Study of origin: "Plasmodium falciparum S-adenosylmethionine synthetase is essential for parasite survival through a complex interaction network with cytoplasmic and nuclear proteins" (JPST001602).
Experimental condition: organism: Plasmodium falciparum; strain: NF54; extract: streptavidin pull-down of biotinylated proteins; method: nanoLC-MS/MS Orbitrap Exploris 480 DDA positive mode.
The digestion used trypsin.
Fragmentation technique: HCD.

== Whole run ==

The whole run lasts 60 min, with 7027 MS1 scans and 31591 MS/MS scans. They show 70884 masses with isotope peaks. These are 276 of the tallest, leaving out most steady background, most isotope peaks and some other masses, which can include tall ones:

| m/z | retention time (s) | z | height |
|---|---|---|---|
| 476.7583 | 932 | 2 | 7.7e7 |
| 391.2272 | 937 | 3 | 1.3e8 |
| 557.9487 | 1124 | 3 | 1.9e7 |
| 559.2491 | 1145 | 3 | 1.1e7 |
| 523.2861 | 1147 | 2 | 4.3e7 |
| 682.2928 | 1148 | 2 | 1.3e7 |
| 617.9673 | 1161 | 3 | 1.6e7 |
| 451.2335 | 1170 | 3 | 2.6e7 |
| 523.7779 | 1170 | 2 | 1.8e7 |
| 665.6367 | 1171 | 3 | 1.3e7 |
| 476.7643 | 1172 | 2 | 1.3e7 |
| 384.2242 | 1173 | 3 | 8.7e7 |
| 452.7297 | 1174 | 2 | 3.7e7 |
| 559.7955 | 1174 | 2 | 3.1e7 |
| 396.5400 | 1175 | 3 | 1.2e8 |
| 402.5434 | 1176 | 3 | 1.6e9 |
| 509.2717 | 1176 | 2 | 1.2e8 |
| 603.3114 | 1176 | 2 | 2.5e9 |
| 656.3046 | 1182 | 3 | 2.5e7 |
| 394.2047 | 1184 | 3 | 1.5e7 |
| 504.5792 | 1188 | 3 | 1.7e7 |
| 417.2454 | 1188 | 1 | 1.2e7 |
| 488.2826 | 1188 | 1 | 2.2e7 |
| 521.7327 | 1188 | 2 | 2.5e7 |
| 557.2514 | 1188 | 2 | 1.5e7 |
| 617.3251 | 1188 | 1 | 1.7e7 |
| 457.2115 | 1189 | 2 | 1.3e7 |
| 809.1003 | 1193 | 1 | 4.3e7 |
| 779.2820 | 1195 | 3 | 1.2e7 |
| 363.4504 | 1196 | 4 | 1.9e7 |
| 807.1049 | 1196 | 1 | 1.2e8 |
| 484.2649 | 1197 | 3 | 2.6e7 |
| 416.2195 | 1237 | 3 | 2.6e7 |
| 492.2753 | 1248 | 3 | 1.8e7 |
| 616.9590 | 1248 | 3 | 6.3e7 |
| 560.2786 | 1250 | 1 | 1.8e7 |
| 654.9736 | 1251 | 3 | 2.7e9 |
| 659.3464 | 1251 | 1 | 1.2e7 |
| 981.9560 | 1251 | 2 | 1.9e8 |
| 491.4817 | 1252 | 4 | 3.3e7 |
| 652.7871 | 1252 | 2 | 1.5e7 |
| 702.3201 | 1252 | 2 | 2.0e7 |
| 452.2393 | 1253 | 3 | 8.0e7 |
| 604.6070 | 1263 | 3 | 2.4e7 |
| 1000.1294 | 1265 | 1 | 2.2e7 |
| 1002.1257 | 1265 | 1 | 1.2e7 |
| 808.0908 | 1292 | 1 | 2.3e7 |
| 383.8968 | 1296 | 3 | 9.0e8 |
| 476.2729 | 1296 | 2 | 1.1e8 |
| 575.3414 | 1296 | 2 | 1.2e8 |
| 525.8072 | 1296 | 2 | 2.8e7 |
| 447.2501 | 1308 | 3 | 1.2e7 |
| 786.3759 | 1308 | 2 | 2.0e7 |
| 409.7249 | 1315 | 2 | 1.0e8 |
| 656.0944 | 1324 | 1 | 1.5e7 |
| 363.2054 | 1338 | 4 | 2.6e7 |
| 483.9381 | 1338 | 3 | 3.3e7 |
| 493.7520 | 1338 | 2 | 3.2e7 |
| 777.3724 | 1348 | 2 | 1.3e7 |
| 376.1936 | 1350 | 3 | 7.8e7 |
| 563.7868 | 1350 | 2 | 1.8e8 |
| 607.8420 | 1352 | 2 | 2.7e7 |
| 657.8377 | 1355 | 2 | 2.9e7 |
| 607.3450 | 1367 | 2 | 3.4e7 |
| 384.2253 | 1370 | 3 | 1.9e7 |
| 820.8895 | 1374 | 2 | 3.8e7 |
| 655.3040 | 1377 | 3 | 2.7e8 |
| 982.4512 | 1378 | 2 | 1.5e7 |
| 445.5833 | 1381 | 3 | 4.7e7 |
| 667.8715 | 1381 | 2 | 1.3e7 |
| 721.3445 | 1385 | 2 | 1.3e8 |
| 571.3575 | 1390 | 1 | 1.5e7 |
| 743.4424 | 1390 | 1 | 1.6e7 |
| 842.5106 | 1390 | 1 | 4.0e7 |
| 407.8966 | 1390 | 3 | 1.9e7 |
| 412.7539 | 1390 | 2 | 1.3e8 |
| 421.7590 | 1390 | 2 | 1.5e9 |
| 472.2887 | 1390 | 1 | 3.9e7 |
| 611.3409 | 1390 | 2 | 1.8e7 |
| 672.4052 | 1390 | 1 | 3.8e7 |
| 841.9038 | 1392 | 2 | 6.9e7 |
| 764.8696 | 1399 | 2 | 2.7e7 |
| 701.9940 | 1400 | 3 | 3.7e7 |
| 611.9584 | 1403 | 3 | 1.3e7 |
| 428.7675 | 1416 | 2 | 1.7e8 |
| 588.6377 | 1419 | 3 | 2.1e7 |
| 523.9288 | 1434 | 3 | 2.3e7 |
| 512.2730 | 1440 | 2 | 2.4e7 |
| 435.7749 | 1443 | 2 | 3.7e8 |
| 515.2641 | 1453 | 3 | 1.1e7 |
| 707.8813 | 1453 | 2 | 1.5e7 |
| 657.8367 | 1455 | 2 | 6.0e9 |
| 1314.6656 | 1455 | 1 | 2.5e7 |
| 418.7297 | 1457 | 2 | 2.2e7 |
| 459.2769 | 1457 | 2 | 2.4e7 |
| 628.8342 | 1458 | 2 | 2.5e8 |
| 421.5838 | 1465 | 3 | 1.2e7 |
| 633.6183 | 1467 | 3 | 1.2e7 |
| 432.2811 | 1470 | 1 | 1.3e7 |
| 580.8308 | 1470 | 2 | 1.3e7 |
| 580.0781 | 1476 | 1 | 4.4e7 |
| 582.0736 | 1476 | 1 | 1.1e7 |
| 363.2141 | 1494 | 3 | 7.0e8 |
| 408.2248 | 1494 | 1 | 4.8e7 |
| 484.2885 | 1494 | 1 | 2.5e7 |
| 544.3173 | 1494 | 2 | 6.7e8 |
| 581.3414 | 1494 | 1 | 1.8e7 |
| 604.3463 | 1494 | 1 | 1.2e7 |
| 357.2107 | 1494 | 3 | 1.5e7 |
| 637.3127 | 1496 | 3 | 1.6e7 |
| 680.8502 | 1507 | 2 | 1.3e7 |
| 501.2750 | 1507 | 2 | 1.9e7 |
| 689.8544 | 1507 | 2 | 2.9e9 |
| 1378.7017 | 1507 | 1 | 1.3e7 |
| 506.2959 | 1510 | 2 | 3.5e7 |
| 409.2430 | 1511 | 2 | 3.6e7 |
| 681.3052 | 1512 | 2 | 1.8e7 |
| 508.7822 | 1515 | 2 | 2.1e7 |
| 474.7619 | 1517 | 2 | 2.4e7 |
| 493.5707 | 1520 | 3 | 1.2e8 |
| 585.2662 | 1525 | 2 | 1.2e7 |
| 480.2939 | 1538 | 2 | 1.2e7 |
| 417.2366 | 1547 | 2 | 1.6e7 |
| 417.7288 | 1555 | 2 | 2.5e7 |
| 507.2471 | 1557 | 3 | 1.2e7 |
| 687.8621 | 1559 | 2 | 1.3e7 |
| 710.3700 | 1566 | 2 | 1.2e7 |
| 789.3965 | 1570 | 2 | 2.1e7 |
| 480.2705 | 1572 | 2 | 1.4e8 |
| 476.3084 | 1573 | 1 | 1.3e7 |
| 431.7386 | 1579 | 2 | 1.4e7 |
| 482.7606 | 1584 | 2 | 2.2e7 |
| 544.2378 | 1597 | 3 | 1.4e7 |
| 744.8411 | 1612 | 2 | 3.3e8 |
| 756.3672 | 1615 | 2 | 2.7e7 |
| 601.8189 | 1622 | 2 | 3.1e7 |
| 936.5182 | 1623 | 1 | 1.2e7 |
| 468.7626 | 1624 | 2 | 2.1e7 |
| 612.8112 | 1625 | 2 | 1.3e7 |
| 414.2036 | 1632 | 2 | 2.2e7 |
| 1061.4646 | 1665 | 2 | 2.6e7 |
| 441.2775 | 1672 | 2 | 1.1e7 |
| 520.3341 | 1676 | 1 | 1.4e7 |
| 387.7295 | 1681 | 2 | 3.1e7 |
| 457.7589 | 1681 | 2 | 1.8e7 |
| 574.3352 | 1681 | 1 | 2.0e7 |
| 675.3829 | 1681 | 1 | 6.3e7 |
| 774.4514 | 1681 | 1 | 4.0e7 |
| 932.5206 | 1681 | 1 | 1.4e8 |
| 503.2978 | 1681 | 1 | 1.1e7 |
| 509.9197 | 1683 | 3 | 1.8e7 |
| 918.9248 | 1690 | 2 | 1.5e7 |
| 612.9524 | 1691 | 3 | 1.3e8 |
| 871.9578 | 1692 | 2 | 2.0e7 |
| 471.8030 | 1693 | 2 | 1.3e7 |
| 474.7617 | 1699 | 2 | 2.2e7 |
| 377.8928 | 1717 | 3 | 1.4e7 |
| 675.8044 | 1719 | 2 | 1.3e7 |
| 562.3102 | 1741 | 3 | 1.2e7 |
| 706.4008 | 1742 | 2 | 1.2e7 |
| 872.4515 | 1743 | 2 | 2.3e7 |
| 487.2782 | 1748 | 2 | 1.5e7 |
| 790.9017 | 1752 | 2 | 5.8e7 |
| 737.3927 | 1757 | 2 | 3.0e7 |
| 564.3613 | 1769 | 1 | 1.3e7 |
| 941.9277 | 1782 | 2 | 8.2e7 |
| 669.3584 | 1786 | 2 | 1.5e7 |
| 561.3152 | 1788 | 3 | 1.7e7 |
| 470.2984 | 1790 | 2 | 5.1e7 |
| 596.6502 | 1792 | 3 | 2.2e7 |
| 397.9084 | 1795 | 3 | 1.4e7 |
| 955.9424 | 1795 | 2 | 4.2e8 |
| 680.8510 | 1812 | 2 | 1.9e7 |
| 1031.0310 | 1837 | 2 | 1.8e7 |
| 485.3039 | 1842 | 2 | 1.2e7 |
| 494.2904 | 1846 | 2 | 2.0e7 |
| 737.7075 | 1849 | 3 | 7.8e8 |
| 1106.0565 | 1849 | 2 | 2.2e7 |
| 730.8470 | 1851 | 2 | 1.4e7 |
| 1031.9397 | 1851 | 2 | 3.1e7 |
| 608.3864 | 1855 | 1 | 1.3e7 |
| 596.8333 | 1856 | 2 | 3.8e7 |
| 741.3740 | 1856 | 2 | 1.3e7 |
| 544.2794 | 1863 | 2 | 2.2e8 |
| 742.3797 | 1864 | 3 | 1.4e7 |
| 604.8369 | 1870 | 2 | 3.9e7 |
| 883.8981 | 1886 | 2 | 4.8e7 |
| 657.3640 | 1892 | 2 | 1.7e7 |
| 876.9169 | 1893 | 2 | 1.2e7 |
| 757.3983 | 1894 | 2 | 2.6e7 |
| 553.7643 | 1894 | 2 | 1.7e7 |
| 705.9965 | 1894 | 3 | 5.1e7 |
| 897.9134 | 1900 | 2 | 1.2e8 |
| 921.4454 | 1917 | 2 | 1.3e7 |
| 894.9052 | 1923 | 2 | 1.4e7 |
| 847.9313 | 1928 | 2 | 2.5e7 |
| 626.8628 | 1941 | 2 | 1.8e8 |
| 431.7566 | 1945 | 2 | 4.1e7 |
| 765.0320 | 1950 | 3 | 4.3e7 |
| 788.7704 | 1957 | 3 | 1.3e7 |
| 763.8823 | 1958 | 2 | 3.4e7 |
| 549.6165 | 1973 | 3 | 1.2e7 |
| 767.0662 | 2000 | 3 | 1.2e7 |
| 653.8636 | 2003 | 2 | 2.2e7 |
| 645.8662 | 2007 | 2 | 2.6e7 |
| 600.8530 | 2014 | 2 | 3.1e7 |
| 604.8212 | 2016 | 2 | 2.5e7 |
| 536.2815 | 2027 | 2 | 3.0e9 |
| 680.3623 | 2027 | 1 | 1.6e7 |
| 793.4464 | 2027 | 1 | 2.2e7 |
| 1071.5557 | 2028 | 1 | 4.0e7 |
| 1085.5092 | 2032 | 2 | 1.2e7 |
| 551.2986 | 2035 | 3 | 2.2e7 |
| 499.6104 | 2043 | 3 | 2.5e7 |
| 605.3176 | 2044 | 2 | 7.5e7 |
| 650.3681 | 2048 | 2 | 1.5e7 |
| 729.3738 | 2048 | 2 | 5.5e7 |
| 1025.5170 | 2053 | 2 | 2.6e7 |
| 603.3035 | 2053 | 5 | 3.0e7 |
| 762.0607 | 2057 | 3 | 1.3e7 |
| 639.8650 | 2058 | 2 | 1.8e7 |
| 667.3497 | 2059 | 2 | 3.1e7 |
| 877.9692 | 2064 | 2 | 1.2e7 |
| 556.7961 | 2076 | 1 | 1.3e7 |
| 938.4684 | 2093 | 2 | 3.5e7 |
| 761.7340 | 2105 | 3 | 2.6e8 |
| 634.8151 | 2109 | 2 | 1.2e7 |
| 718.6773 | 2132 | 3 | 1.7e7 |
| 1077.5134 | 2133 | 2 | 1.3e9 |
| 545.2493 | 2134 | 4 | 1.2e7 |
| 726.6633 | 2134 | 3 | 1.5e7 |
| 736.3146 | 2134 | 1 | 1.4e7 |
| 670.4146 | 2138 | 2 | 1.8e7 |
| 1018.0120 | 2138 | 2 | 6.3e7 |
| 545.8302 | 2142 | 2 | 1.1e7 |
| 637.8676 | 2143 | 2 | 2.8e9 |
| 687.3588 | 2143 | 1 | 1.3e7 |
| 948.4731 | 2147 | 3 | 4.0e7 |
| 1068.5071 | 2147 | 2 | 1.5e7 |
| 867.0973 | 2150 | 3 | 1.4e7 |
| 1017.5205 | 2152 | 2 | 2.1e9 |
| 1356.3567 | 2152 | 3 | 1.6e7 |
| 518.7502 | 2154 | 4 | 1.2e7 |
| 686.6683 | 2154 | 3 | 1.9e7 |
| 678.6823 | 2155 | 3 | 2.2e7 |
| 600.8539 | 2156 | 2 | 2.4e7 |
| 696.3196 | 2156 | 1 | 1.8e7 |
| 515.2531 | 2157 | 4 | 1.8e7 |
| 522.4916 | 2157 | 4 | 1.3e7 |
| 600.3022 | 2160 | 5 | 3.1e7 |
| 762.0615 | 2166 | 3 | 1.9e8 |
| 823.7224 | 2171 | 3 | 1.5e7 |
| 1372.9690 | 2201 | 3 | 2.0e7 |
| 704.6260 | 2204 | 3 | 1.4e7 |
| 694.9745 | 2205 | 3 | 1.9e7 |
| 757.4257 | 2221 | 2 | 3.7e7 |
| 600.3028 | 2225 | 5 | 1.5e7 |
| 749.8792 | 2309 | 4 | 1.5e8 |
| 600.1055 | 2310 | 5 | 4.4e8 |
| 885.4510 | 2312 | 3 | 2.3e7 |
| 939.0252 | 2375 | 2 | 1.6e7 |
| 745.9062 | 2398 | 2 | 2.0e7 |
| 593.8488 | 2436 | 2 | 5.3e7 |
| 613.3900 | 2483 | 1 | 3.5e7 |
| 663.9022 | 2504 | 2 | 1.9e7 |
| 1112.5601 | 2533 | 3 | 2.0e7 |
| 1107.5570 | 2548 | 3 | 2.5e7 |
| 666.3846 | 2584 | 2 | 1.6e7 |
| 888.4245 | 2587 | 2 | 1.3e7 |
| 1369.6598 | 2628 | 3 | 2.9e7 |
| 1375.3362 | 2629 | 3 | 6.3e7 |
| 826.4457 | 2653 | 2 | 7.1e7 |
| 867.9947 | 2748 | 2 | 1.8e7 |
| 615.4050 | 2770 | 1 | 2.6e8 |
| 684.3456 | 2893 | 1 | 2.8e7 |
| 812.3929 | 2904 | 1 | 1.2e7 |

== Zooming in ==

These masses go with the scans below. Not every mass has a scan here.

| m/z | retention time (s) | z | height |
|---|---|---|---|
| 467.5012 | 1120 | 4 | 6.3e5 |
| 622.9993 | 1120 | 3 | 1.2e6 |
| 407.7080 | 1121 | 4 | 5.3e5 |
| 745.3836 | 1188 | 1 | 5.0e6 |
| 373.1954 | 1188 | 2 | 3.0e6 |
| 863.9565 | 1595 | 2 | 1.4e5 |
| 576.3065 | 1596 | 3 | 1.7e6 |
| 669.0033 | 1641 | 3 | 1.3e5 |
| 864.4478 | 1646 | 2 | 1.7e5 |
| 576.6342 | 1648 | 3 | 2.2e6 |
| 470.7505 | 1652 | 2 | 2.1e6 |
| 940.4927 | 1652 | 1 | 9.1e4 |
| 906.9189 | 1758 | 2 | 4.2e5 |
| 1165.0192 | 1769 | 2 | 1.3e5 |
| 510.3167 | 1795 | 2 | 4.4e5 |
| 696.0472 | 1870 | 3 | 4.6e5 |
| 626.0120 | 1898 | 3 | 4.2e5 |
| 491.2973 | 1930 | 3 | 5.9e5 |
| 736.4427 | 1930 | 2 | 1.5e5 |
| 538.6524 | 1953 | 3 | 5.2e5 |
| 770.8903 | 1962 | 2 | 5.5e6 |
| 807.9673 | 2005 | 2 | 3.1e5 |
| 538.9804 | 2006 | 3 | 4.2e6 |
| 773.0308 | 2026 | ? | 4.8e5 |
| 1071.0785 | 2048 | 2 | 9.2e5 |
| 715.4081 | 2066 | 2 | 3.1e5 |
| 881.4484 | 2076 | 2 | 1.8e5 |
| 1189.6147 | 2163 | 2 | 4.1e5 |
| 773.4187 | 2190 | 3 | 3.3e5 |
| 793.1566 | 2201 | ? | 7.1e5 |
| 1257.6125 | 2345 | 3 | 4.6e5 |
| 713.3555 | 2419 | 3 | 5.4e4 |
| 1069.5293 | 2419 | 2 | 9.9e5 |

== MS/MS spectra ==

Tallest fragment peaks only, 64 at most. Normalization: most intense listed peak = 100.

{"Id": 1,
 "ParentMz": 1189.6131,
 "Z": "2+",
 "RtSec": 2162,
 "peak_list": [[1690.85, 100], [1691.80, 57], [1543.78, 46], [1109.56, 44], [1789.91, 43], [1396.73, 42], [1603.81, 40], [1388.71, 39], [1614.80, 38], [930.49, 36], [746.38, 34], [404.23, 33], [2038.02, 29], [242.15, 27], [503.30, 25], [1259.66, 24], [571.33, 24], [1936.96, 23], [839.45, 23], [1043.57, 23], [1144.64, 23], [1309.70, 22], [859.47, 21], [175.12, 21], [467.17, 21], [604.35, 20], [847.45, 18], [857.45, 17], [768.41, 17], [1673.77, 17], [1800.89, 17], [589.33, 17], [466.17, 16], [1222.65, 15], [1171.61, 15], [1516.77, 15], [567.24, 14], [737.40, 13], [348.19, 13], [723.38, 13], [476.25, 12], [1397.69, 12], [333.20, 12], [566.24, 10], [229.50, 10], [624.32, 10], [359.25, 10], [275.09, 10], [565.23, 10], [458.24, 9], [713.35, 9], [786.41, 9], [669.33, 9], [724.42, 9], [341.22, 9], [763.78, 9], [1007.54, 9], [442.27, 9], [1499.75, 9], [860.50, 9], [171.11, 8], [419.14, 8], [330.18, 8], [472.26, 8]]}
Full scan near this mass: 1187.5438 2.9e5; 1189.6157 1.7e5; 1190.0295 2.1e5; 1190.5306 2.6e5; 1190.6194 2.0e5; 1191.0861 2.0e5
Matched peaks:
- y15, 1690.85
- y16, 1789.91
- y14, 1603.81
- y12, 1388.71
- y8, 930.49
- y6, 746.38
- y3, 404.23
- y18, 2038.02
- b3, 242.15
- y4, 503.30
- y11, 1259.66
- b6-H2O, 571.33
- y17, 1936.96
- y9, 1043.57
- y10, 1144.64
- y7, 859.47
- y1, 175.12
- y15-NH3, 1673.77
- b6, 589.33
- y13, 1516.77
- int VTF, 348.19
- b4, 341.22
- b5, 442.27
- y13-NH3, 1499.75
- b2, 171.11
- int VTF-H2O, 330.18
Proposed peptides: {"GLAVTFVSSQEDTLALNEVQTR": "99%"}
Probably mixed in: NC(cam)GSC(cam)WAFSSIGSVESQYAIR, charge 2, m/z 1190.03; its peaks: y10 1109.56, y11 1222.65, y14 1543.78, y16 1800.89

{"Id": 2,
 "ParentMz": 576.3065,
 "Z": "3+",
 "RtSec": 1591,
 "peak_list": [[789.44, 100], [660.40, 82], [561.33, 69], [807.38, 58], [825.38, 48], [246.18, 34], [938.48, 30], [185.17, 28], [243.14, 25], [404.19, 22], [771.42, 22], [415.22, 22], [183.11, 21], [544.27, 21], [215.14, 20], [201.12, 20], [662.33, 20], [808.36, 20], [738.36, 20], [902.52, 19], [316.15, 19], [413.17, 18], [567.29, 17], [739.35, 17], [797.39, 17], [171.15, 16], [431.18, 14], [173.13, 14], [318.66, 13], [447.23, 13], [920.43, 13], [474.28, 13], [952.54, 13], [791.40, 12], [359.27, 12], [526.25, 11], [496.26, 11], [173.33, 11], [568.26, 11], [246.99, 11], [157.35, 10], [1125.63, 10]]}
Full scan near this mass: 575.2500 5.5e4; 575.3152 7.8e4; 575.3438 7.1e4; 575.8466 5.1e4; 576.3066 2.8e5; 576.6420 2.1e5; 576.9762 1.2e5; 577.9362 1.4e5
Matched peaks:
- y7, 789.44
- y6, 660.40
- y5, 561.33
- b9-H2O, 807.38
- b9, 825.38
- y2, 246.18
- b10, 938.48
- int LE, 243.14
- b9-H2O++, 404.19
- y7-H2O, 771.42
- int VSDI, 415.22
- int SL-H2O, 183.11
- int LT, 215.14
- int SL, 201.12
- b9-NH3, 808.36
- b8, 738.36
- y8, 902.52
- int EVS, 316.15
- b6, 567.29
- int EVSD, 431.18
- int SL-CO, 173.13
- y3, 359.27
- b5, 496.26
Proposed peptides: {"GLTHSANGSLEVSDIVK": "99%"}

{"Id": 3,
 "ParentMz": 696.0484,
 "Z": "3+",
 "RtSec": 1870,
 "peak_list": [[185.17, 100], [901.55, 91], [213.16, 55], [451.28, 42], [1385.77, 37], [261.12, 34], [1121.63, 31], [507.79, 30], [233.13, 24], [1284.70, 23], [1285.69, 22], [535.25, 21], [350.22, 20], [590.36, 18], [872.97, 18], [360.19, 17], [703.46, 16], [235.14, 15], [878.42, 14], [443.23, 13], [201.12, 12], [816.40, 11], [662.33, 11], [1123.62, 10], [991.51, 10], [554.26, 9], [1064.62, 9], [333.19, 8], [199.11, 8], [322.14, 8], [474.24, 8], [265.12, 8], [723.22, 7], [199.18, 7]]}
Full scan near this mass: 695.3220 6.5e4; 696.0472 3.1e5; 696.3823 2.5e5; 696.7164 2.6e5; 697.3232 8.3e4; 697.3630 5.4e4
Matched peaks:
- a2, 185.17
- y8, 901.55
- b2, 213.16
- y8++, 451.28
- y12, 1385.77
- int PY, 261.12
- y10, 1121.63
- int PY-CO, 233.13
- y11, 1284.70
- y5, 590.36
- y15++, 872.97
- int PYV, 360.19
- y6, 703.46
- int VT, 201.12
- y9, 1064.62
- int PT, 199.11
- int TYG, 322.14
- int TY, 265.12
Proposed peptides: {"IVEPYVTYGYPTLSTVRK": "99%"}

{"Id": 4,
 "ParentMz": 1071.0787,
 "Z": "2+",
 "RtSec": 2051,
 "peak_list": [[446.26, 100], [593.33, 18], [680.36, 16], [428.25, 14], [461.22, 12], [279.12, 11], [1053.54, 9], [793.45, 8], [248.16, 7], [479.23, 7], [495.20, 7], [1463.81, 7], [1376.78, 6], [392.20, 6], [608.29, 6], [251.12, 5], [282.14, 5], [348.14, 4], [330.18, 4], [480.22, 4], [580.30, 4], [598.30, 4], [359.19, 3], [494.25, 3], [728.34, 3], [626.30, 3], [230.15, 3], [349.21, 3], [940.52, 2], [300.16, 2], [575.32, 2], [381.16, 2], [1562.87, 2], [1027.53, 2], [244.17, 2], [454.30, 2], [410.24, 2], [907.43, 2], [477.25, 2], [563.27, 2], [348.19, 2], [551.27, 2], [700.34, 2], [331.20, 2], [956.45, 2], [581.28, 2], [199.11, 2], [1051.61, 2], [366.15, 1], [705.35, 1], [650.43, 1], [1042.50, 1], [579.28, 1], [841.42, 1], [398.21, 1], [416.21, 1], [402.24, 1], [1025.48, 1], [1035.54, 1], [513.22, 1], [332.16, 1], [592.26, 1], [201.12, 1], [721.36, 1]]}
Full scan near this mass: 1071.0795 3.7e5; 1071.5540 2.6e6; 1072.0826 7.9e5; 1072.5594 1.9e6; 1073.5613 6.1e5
Matched peaks:
- y14, 1463.81
- y13, 1376.78
- y15, 1562.87
- y2, 244.17
- y4, 454.30
- y10, 1051.61
- y6, 650.43
- b5, 579.28
- b4-H2O, 398.21
- b4, 416.21
- b2, 201.12
Proposed peptides: {"VTQSYVSPDISVTNPVPIPK": "90%"}

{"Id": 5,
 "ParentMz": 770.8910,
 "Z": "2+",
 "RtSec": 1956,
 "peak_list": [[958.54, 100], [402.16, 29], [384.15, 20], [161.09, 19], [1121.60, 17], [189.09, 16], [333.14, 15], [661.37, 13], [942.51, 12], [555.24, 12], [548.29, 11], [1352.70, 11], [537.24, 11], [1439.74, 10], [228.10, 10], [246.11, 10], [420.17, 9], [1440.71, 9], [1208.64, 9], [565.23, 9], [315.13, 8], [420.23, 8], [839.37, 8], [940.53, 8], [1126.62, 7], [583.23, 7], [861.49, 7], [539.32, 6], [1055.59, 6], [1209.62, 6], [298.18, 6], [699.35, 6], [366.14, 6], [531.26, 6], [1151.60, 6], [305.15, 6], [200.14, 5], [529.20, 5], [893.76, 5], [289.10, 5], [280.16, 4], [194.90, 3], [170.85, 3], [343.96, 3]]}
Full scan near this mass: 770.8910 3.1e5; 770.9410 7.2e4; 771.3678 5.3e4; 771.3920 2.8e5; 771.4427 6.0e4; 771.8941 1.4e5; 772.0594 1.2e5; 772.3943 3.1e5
Matched peaks: -
Proposed peptides: not identified

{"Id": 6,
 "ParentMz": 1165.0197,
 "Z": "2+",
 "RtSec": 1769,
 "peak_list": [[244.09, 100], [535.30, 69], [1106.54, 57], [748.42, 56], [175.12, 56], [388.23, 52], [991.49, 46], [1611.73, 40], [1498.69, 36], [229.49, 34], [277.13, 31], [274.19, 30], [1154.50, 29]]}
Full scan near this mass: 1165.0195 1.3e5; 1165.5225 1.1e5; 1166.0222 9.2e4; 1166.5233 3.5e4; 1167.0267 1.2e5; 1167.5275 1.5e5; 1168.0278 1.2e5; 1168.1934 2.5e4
Matched peaks:
- b2, 244.09
- y4, 535.30
- y9, 1106.54
- y6, 748.42
- y1, 175.12
- y3, 388.23
- y8, 991.49
- y13, 1611.73
- y2, 274.19
Proposed peptides: {"DQVNNFNNNYDQDNVFNVR": "99%"}

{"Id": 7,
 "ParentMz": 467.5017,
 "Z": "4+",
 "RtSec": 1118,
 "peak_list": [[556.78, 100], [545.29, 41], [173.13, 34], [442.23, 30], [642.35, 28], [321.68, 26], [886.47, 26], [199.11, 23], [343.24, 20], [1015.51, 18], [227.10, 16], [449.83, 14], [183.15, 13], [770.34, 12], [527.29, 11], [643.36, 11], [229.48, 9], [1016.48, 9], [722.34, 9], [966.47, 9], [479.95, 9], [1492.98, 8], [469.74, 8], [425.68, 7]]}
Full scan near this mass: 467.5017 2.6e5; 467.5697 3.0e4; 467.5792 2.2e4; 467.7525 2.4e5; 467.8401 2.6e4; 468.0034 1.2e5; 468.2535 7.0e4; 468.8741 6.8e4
Matched peaks:
- y10++, 556.78
- a2, 173.13
- int KSEP, 442.23
- b6, 642.35
- b6++, 321.68
- y8, 886.47
- int EP-CO, 199.11
- y3, 343.24
- y9, 1015.51
- int EP, 227.10
- b5-H2O, 527.29
Proposed peptides: {"SLKSEPIPEDDKNAPVK": "90%"}

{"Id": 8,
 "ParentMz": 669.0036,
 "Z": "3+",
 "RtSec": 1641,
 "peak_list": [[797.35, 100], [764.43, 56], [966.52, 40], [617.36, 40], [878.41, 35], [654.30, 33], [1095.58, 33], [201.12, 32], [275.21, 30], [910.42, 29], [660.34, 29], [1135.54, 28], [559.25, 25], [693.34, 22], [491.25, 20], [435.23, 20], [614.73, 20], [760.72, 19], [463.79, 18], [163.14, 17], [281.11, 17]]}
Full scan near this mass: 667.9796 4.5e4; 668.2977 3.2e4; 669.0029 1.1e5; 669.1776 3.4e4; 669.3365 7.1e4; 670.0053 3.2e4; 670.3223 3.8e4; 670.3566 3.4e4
Matched peaks:
- b7, 797.35
- y6, 764.43
- y8, 966.52
- y5, 617.36
- y9, 1095.58
- y2, 275.21
- b8, 910.42
Proposed peptides: {"DTLHDTNIETTFLNDKK": "90%"}

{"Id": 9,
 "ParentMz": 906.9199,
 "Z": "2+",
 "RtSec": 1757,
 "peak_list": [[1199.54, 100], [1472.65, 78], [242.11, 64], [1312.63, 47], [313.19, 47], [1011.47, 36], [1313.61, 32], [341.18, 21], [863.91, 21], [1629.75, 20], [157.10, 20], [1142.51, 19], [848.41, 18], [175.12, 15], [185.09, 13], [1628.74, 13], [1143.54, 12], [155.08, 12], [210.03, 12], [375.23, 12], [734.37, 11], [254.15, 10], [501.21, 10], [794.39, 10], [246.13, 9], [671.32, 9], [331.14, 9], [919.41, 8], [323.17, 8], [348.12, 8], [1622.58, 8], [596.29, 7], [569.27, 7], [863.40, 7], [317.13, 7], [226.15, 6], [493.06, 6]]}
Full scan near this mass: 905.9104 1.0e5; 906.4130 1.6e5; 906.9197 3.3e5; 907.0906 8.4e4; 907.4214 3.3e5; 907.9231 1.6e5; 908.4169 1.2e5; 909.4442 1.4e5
Matched peaks:
- y10, 1199.54
- y12, 1472.65
- b3, 242.11
- y11, 1312.63
- a4, 313.19
- y8, 1011.47
- b4, 341.18
- y14 isotope, 1629.75
- a2, 157.10
- y9, 1142.51
- y7, 848.41
- y1, 175.12
- b2, 185.09
- y14, 1628.74
- int PG, 155.08
- y3, 375.23
- y6, 734.37
- int PGV, 254.15
- b5, 501.21
- b7, 671.32
- b4-H2O, 323.17
- b6-H2O, 596.29
- y15++, 863.40
- int GVC(cam), 317.13
Proposed peptides: {"SPGVC(cam)LGMYNTEESIR": "99%"}

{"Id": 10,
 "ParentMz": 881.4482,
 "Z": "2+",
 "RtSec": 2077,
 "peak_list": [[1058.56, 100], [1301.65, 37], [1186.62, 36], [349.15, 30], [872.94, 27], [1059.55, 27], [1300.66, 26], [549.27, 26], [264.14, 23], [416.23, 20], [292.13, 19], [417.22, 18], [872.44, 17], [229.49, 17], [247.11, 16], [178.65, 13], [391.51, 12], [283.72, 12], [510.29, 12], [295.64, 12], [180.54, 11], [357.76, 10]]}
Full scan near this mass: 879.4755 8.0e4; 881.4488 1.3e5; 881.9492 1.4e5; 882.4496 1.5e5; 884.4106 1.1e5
Matched peaks:
- y9, 1058.56
- y11, 1186.62
- b3, 349.15
- prec-NH3++, 872.94
- y12, 1300.66
- y4, 549.27
- a2, 264.14
- b2, 292.13
- b9, 872.44
- int PAELV, 510.29
Proposed peptides: {"QYGINGAPAELVEC(cam)LK": "90%"}

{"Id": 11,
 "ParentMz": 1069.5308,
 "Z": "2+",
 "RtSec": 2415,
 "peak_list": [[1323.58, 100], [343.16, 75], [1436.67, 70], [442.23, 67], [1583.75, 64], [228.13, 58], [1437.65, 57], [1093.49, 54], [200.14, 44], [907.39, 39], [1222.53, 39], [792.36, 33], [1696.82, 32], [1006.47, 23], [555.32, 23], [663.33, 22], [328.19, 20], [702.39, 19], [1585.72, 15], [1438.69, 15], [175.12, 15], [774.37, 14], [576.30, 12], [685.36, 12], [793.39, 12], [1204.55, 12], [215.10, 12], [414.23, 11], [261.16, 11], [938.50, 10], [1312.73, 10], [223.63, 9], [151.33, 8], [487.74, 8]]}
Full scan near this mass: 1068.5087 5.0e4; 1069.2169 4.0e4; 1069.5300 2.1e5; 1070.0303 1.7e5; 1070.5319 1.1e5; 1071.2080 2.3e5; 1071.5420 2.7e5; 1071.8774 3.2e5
Matched peaks:
- y11, 1323.58
- b3, 343.16
- y12, 1436.67
- b4, 442.23
- y13, 1583.75
- b2, 228.13
- y9, 1093.49
- a2, 200.14
- y7, 907.39
- y10, 1222.53
- y6, 792.36
- y14, 1696.82
- y8, 1006.47
- b5, 555.32
- y5, 663.33
- int IDV, 328.19
- b6, 702.39
- y1, 175.12
- y6-H2O, 774.37
- y4, 576.30
- b6-NH3, 685.36
- int DV, 215.10
- a4, 414.23
- int LF, 261.16
Proposed peptides: {"NIDVLFLTESVDESC(cam)IQR": "99%"}

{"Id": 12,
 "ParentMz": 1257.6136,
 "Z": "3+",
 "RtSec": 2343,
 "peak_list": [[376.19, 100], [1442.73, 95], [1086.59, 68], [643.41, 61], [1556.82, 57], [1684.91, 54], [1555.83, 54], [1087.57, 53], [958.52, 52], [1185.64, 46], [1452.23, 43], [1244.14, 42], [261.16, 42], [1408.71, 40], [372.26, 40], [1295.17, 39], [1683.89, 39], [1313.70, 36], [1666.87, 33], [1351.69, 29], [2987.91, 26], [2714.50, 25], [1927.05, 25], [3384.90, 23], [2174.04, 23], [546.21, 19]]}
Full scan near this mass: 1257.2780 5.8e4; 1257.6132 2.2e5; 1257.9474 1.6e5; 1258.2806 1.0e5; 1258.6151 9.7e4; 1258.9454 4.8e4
Matched peaks:
- b3, 376.19
- y13, 1442.73
- y10, 1086.59
- y6, 643.41
- y14, 1555.83
- y9, 958.52
- y11, 1185.64
- b2, 261.16
- y3, 372.26
- y15, 1683.89
- y12, 1313.70
- y15-NH3, 1666.87
Proposed peptides: {"FIDYTNNSDITNSLMDEIQIEQVQAEDGTIKPK as its M+1 isotope": "65%", "FIDYTNNSDITN(deam)SLMDEIQIEQVQAEDGTIKPK": "20%"}
The 1 Da shift has two readings: isotope or deamidation.

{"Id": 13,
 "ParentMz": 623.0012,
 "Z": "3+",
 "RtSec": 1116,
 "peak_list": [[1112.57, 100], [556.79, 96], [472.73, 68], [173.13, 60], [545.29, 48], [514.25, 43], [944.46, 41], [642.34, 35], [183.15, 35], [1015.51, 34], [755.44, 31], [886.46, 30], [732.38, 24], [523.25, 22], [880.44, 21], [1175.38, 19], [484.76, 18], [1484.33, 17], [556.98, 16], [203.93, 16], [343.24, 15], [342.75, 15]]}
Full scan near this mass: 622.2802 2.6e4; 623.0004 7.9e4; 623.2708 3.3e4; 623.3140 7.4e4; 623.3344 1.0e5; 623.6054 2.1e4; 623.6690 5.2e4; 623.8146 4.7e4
Same neutral mass as scan 7, at another charge and at about the same time. The peaks in common include that scan's b6, y8, y9 and y10++.
Matched peaks:
- y10, 1112.57
- y10++, 556.79
- a2, 173.13
- b5, 545.29
- b6, 642.34
- y9, 1015.51
- b7, 755.44
- y8, 886.46
Proposed peptides: {"SLKSEPIPEDDKNAPVK": "90%"}

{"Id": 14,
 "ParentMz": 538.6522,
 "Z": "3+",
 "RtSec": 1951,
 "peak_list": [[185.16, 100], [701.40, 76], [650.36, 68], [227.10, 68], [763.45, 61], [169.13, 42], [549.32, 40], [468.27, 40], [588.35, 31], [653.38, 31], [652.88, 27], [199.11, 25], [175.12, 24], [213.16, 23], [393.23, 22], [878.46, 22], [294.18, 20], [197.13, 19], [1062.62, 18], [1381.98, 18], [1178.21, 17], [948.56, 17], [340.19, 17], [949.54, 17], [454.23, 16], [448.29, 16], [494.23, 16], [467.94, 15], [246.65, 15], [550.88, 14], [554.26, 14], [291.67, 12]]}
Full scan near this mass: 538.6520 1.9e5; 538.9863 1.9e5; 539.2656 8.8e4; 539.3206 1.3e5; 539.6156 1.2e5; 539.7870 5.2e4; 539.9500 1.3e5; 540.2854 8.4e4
Matched peaks:
- a2, 185.16
- y13++, 701.40
- y6, 650.36
- int PE, 227.10
- y7, 763.45
- y5, 549.32
- y11++, 588.35
- y12++ isotope, 653.38
- y12++, 652.88
- int PE-CO, 199.11
- y1, 175.12
- b2, 213.16
- y3, 393.23
- y10, 1062.62
- y9, 948.56
- int LPE, 340.19
- int PELN, 454.23
- y13+++, 467.94
- y4++, 246.65
Proposed peptides: {"VLPELNGKLTGVAFR": "99%"}

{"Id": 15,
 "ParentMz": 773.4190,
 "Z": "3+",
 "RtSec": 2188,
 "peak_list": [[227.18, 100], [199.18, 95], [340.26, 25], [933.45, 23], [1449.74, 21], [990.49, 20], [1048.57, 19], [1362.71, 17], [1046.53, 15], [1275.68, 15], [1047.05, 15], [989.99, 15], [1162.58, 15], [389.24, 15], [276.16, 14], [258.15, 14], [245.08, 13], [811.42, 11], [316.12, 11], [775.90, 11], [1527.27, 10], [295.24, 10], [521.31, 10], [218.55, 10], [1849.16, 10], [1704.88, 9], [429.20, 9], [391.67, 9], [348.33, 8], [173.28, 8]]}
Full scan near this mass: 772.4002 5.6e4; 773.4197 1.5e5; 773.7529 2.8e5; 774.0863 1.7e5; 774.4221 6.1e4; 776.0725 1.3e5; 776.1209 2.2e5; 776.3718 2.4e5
Matched peaks:
- b2, 227.18
- a2, 199.18
- b3, 340.26
- y17++, 933.45
- y13, 1449.74
- y18++ isotope, 990.49
- y12, 1362.71
- y19++, 1046.53
- y11, 1275.68
- y18++, 989.99
- y10, 1162.58
- y3, 389.24
- y2, 276.16
- y2-H2O, 258.15
- int DE, 245.08
- y15++, 811.42
- y14++, 775.90
Proposed peptides: {"ILLLDEATSSLDSNSEKLIEK": "99%"}

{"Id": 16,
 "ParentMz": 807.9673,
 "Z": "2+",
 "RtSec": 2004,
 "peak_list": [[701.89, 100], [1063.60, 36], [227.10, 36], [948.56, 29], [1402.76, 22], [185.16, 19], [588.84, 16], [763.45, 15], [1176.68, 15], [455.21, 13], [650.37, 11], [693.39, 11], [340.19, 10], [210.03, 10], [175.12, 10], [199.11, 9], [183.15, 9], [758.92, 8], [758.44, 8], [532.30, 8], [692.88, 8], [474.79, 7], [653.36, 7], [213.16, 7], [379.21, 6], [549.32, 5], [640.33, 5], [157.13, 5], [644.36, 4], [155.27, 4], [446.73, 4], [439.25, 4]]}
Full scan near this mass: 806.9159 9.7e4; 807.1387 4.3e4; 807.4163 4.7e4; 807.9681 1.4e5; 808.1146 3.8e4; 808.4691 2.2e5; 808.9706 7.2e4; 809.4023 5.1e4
Compared with scan 14, the neutral mass is about 0.99 Da heavier. Recurring here: scan 14's b2, y1, y5, y6, y7 and y9. Shifted by that mass, divided by the ion's charge: that scan's y10 to 1063.60, y11++ to 588.84, y12++ to 653.36, y13++ to 701.89.
Matched peaks:
- y13++, 701.89
- y10, 1063.60
- int PE, 227.10
- y9, 948.56
- y13, 1402.76
- a2, 185.16
- y11++, 588.84
- y7, 763.45
- y11, 1176.68
- int PELN(deam), 455.21
- y6, 650.37
- int LPE, 340.19
- y1, 175.12
- int PE-CO, 199.11
- y14++, 758.44
- y10++, 532.30
- y13-H2O++, 692.88
- y9++, 474.79
- y12++, 653.36
- b2, 213.16
- y5, 549.32
- int PELN(deam)GK, 640.33
- y12-H2O++, 644.36
- b4, 439.25
Proposed peptides: {"VLPELN(deam)GKLTGVAFR": "99%"}

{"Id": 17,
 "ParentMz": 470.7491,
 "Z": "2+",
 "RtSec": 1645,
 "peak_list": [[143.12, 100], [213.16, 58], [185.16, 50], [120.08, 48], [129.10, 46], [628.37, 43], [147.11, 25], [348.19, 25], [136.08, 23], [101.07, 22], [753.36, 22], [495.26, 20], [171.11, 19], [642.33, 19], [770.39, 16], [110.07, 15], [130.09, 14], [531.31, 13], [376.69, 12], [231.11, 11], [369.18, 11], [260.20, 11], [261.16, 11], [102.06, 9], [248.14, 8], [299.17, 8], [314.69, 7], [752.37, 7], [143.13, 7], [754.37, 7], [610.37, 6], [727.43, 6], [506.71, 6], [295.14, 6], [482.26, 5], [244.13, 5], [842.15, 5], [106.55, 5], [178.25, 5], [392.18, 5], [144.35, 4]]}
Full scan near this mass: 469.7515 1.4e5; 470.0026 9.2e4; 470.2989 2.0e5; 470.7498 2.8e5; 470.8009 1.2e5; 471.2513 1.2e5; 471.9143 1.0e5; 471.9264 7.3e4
Matched peaks:
- a2, 143.12
- imm(F), 120.08
- y1-H2O, 129.10
- y1, 147.11
- y3, 348.19
- imm(Q), 101.07
- y6-NH3, 753.36
- y4, 495.26
- b2, 171.11
- y5, 642.33
- y6, 770.39
- y1-NH3, 130.09
- y6-H2O++, 376.69
- y2, 261.16
- b3, 299.17
- y6-H2O, 752.37
- y2-NH3, 244.13
Proposed peptides: {"GIQFFSNK": "99%"}

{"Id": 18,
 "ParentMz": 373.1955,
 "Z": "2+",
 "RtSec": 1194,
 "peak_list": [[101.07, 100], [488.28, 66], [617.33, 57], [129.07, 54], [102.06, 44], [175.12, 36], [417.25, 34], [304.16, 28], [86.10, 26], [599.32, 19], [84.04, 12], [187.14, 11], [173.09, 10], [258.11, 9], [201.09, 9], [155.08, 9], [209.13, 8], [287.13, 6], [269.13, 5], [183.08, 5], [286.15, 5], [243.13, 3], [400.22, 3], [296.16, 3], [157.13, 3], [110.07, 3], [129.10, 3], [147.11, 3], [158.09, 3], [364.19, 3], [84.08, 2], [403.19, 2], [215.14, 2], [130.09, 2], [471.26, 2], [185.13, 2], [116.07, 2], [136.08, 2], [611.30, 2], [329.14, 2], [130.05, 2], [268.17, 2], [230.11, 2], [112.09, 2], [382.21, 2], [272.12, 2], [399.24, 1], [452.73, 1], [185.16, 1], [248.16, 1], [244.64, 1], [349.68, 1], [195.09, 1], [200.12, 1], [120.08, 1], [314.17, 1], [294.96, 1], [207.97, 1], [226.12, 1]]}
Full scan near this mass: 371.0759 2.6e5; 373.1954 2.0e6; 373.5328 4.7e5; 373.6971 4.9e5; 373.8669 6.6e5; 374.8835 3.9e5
Matched peaks:
- a2, 101.07
- y4, 488.28
- y5, 617.33
- b2, 129.07
- imm(E), 102.06
- y1, 175.12
- y3, 417.25
- y2, 304.16
- imm(L/I), 86.10
- y5-H2O, 599.32
- imm(E-H2O), 84.04
- int AE-CO, 173.09
- b3, 258.11
- int AE, 201.09
- y2-NH3, 287.13
- int AE-H2O, 183.08
- y2-H2O, 286.15
- int LE, 243.13
- y3-NH3, 400.22
- int EAL-H2O, 296.16
- int AL-CO, 157.13
- y1-NH3, 158.09
- prec-H2O++, 364.19
- int LE-CO, 215.14
- y4-NH3, 471.26
- int AL, 185.13
- b4, 329.14
- a3, 230.11
- imm(R-NH3), 112.09
- int AEA, 272.12
- y3-H2O, 399.24
- y4++, 244.64
- int EAL, 314.17
Proposed peptides: {"GAEALER": "99%"}

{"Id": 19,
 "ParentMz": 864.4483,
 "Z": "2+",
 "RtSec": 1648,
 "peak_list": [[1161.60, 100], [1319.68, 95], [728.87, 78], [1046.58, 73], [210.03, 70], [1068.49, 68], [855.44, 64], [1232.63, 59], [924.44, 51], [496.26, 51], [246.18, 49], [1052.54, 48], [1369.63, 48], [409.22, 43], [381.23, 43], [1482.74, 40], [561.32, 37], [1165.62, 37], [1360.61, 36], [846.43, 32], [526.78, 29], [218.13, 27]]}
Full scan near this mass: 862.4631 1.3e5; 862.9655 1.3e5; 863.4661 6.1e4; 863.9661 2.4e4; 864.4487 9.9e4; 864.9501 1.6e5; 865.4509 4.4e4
Compared with scan 2, this peptide measures about 0.98 Da heavier. Recurring here: that scan's b5, y2 and y5.
Matched peaks:
- y11, 1161.60
- y13, 1319.68
- y14++, 728.87
- y10, 1046.58
- b11, 1068.49
- prec-H2O++, 855.44
- y12, 1232.63
- b5, 496.26
- y2, 246.18
- b14, 1369.63
- b4, 409.22
- a4, 381.23
- y5, 561.32
Proposed peptides: {"GLTHSAN(deam)GSLEVSDIVK": "98%"}

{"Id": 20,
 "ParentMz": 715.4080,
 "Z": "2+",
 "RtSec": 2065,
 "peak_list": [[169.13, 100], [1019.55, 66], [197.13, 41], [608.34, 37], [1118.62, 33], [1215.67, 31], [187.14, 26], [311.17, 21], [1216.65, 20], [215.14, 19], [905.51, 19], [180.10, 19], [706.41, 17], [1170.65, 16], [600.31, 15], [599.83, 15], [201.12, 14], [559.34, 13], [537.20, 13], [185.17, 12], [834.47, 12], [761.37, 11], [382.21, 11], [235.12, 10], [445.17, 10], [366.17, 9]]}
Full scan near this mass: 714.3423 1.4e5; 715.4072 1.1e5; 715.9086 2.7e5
Matched peaks:
- y9, 1019.55
- b2-H2O, 197.13
- y11++, 608.34
- y10, 1118.62
- y11, 1215.67
- a2, 187.14
- b2, 215.14
- y8, 905.51
- y6, 706.41
- y11-NH3++, 599.83
- y5, 559.34
- y7, 834.47
- int PVNA, 382.21
Proposed peptides: {"LTPVNAQFIDAIK": "99%"}

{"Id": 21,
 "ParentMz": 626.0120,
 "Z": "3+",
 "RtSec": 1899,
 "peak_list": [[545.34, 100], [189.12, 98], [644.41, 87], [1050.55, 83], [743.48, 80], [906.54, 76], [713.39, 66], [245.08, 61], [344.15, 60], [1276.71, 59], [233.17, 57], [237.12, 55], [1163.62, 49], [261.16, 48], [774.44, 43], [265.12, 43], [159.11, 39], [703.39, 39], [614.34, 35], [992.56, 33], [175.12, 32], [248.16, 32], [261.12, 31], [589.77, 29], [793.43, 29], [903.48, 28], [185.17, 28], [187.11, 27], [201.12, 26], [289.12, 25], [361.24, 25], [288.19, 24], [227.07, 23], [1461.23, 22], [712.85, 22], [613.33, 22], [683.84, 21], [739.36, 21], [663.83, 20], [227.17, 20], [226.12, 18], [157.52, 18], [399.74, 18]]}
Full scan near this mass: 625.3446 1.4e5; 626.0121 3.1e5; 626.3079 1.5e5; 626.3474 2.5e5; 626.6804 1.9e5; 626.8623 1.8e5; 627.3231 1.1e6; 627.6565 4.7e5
Matched peaks:
- y9, 1050.55
- b7, 713.39
- y11, 1276.71
- y10, 1163.62
- y7, 774.44
- a2, 159.11
- y6, 703.39
- y2, 248.16
- y8, 903.48
- b2, 187.11
- y3, 361.24
- b3-H2O, 226.12
Proposed peptides: {"VSGNNKIIFEANDILTK": "99%"}

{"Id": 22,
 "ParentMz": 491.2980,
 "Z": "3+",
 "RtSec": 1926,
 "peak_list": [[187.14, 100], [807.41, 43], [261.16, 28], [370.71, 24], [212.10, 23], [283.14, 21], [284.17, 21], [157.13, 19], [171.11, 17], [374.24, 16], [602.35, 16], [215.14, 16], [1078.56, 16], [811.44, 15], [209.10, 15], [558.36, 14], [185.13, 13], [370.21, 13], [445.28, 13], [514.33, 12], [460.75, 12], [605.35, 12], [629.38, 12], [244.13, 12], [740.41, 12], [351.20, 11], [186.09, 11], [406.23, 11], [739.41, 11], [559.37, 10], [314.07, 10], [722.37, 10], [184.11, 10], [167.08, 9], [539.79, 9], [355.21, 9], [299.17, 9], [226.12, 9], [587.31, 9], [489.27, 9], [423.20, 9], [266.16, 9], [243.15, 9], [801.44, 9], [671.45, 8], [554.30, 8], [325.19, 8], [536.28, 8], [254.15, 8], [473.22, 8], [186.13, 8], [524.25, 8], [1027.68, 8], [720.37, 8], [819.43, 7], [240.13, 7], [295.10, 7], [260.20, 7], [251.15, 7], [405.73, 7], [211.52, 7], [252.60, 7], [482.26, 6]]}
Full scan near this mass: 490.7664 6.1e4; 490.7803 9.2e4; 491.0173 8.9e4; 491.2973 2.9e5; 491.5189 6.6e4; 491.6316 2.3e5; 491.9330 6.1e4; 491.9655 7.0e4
Matched peaks:
- a2, 187.14
- y2, 261.16
- y3, 374.24
- b2, 215.14
- y5, 558.36
- y4, 445.28
- y9++, 514.33
- y11++, 629.38
- y2-NH3, 244.13
- int AIN, 299.17
- y2-H2O, 243.15
- b7, 801.44
- y6, 671.45
- y9, 1027.68
Proposed peptides: {"TITEKDLLLAINK": "99%"}

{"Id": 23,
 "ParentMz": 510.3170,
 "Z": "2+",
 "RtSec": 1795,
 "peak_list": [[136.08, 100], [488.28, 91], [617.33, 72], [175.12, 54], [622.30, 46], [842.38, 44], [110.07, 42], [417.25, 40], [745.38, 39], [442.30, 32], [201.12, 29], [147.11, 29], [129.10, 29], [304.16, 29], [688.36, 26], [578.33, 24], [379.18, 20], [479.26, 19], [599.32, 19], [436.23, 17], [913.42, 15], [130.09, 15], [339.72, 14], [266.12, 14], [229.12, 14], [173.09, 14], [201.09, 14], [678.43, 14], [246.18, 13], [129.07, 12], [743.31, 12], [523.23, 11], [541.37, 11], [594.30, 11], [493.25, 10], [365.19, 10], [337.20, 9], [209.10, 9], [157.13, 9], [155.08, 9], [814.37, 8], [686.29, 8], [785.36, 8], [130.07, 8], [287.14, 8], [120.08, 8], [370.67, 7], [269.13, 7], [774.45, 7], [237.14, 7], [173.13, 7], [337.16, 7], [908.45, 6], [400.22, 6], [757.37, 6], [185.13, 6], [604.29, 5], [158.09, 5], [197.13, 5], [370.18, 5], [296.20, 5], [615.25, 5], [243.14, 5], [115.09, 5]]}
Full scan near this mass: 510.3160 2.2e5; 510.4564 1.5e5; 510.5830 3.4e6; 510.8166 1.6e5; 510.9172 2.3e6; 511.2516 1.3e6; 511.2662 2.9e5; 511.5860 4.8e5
Matched peaks:
- imm(H), 110.07
- y4, 442.30
- a2, 201.12
- y1, 147.11
- y1-H2O, 129.10
- b5, 578.33
- b4, 479.26
- y1-NH3, 130.09
- y6++, 339.72
- b2, 229.12
- y6, 678.43
- y2, 246.18
- y5, 541.37
- b7, 774.45
- int VPV, 296.20
Proposed peptides: {"DLLHVPVVK": "99%"}

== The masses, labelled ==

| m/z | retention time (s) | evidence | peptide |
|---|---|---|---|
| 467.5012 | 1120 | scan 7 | SLKSEPIPEDDKNAPVK |
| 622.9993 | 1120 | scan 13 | SLKSEPIPEDDKNAPVK |
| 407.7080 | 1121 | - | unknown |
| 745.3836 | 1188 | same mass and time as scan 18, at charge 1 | GAEALER |
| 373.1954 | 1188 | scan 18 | GAEALER |
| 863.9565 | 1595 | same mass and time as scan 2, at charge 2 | GLTHSANGSLEVSDIVK |
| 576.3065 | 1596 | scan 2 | GLTHSANGSLEVSDIVK |
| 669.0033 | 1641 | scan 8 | DTLHDTNIETTFLNDKK |
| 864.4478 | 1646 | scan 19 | GLTHSAN(deam)GSLEVSDIVK |
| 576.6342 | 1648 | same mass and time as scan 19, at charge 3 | GLTHSAN(deam)GSLEVSDIVK |
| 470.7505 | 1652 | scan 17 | GIQFFSNK |
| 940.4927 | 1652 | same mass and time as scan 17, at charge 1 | GIQFFSNK |
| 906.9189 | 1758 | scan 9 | SPGVC(cam)LGMYNTEESIR |
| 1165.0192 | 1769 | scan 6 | DQVNNFNNNYDQDNVFNVR |
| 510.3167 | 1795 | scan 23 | DLLHVPVVK |
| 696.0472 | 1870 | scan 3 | IVEPYVTYGYPTLSTVRK |
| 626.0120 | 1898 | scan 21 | VSGNNKIIFEANDILTK |
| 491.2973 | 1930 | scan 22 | TITEKDLLLAINK |
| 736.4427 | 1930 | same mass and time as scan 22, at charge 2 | TITEKDLLLAINK |
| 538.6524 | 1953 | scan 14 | VLPELNGKLTGVAFR |
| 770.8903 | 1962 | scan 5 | unknown |
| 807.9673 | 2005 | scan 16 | VLPELN(deam)GKLTGVAFR |
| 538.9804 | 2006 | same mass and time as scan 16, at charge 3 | VLPELN(deam)GKLTGVAFR |
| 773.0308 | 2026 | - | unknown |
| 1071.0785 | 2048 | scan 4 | VTQSYVSPDISVTNPVPIPK |
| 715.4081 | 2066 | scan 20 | LTPVNAQFIDAIK |
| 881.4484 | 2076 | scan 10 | QYGINGAPAELVEC(cam)LK |
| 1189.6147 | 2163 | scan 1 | GLAVTFVSSQEDTLALNEVQTR |
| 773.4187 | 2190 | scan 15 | ILLLDEATSSLDSNSEKLIEK |
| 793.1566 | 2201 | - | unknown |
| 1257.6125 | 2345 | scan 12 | FIDYTNNSDITNSLMDEIQIEQVQAEDGTIKPK as its M+1 isotope (uncertain) |
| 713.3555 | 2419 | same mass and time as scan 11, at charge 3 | NIDVLFLTESVDESC(cam)IQR |
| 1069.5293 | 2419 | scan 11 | NIDVLFLTESVDESC(cam)IQR |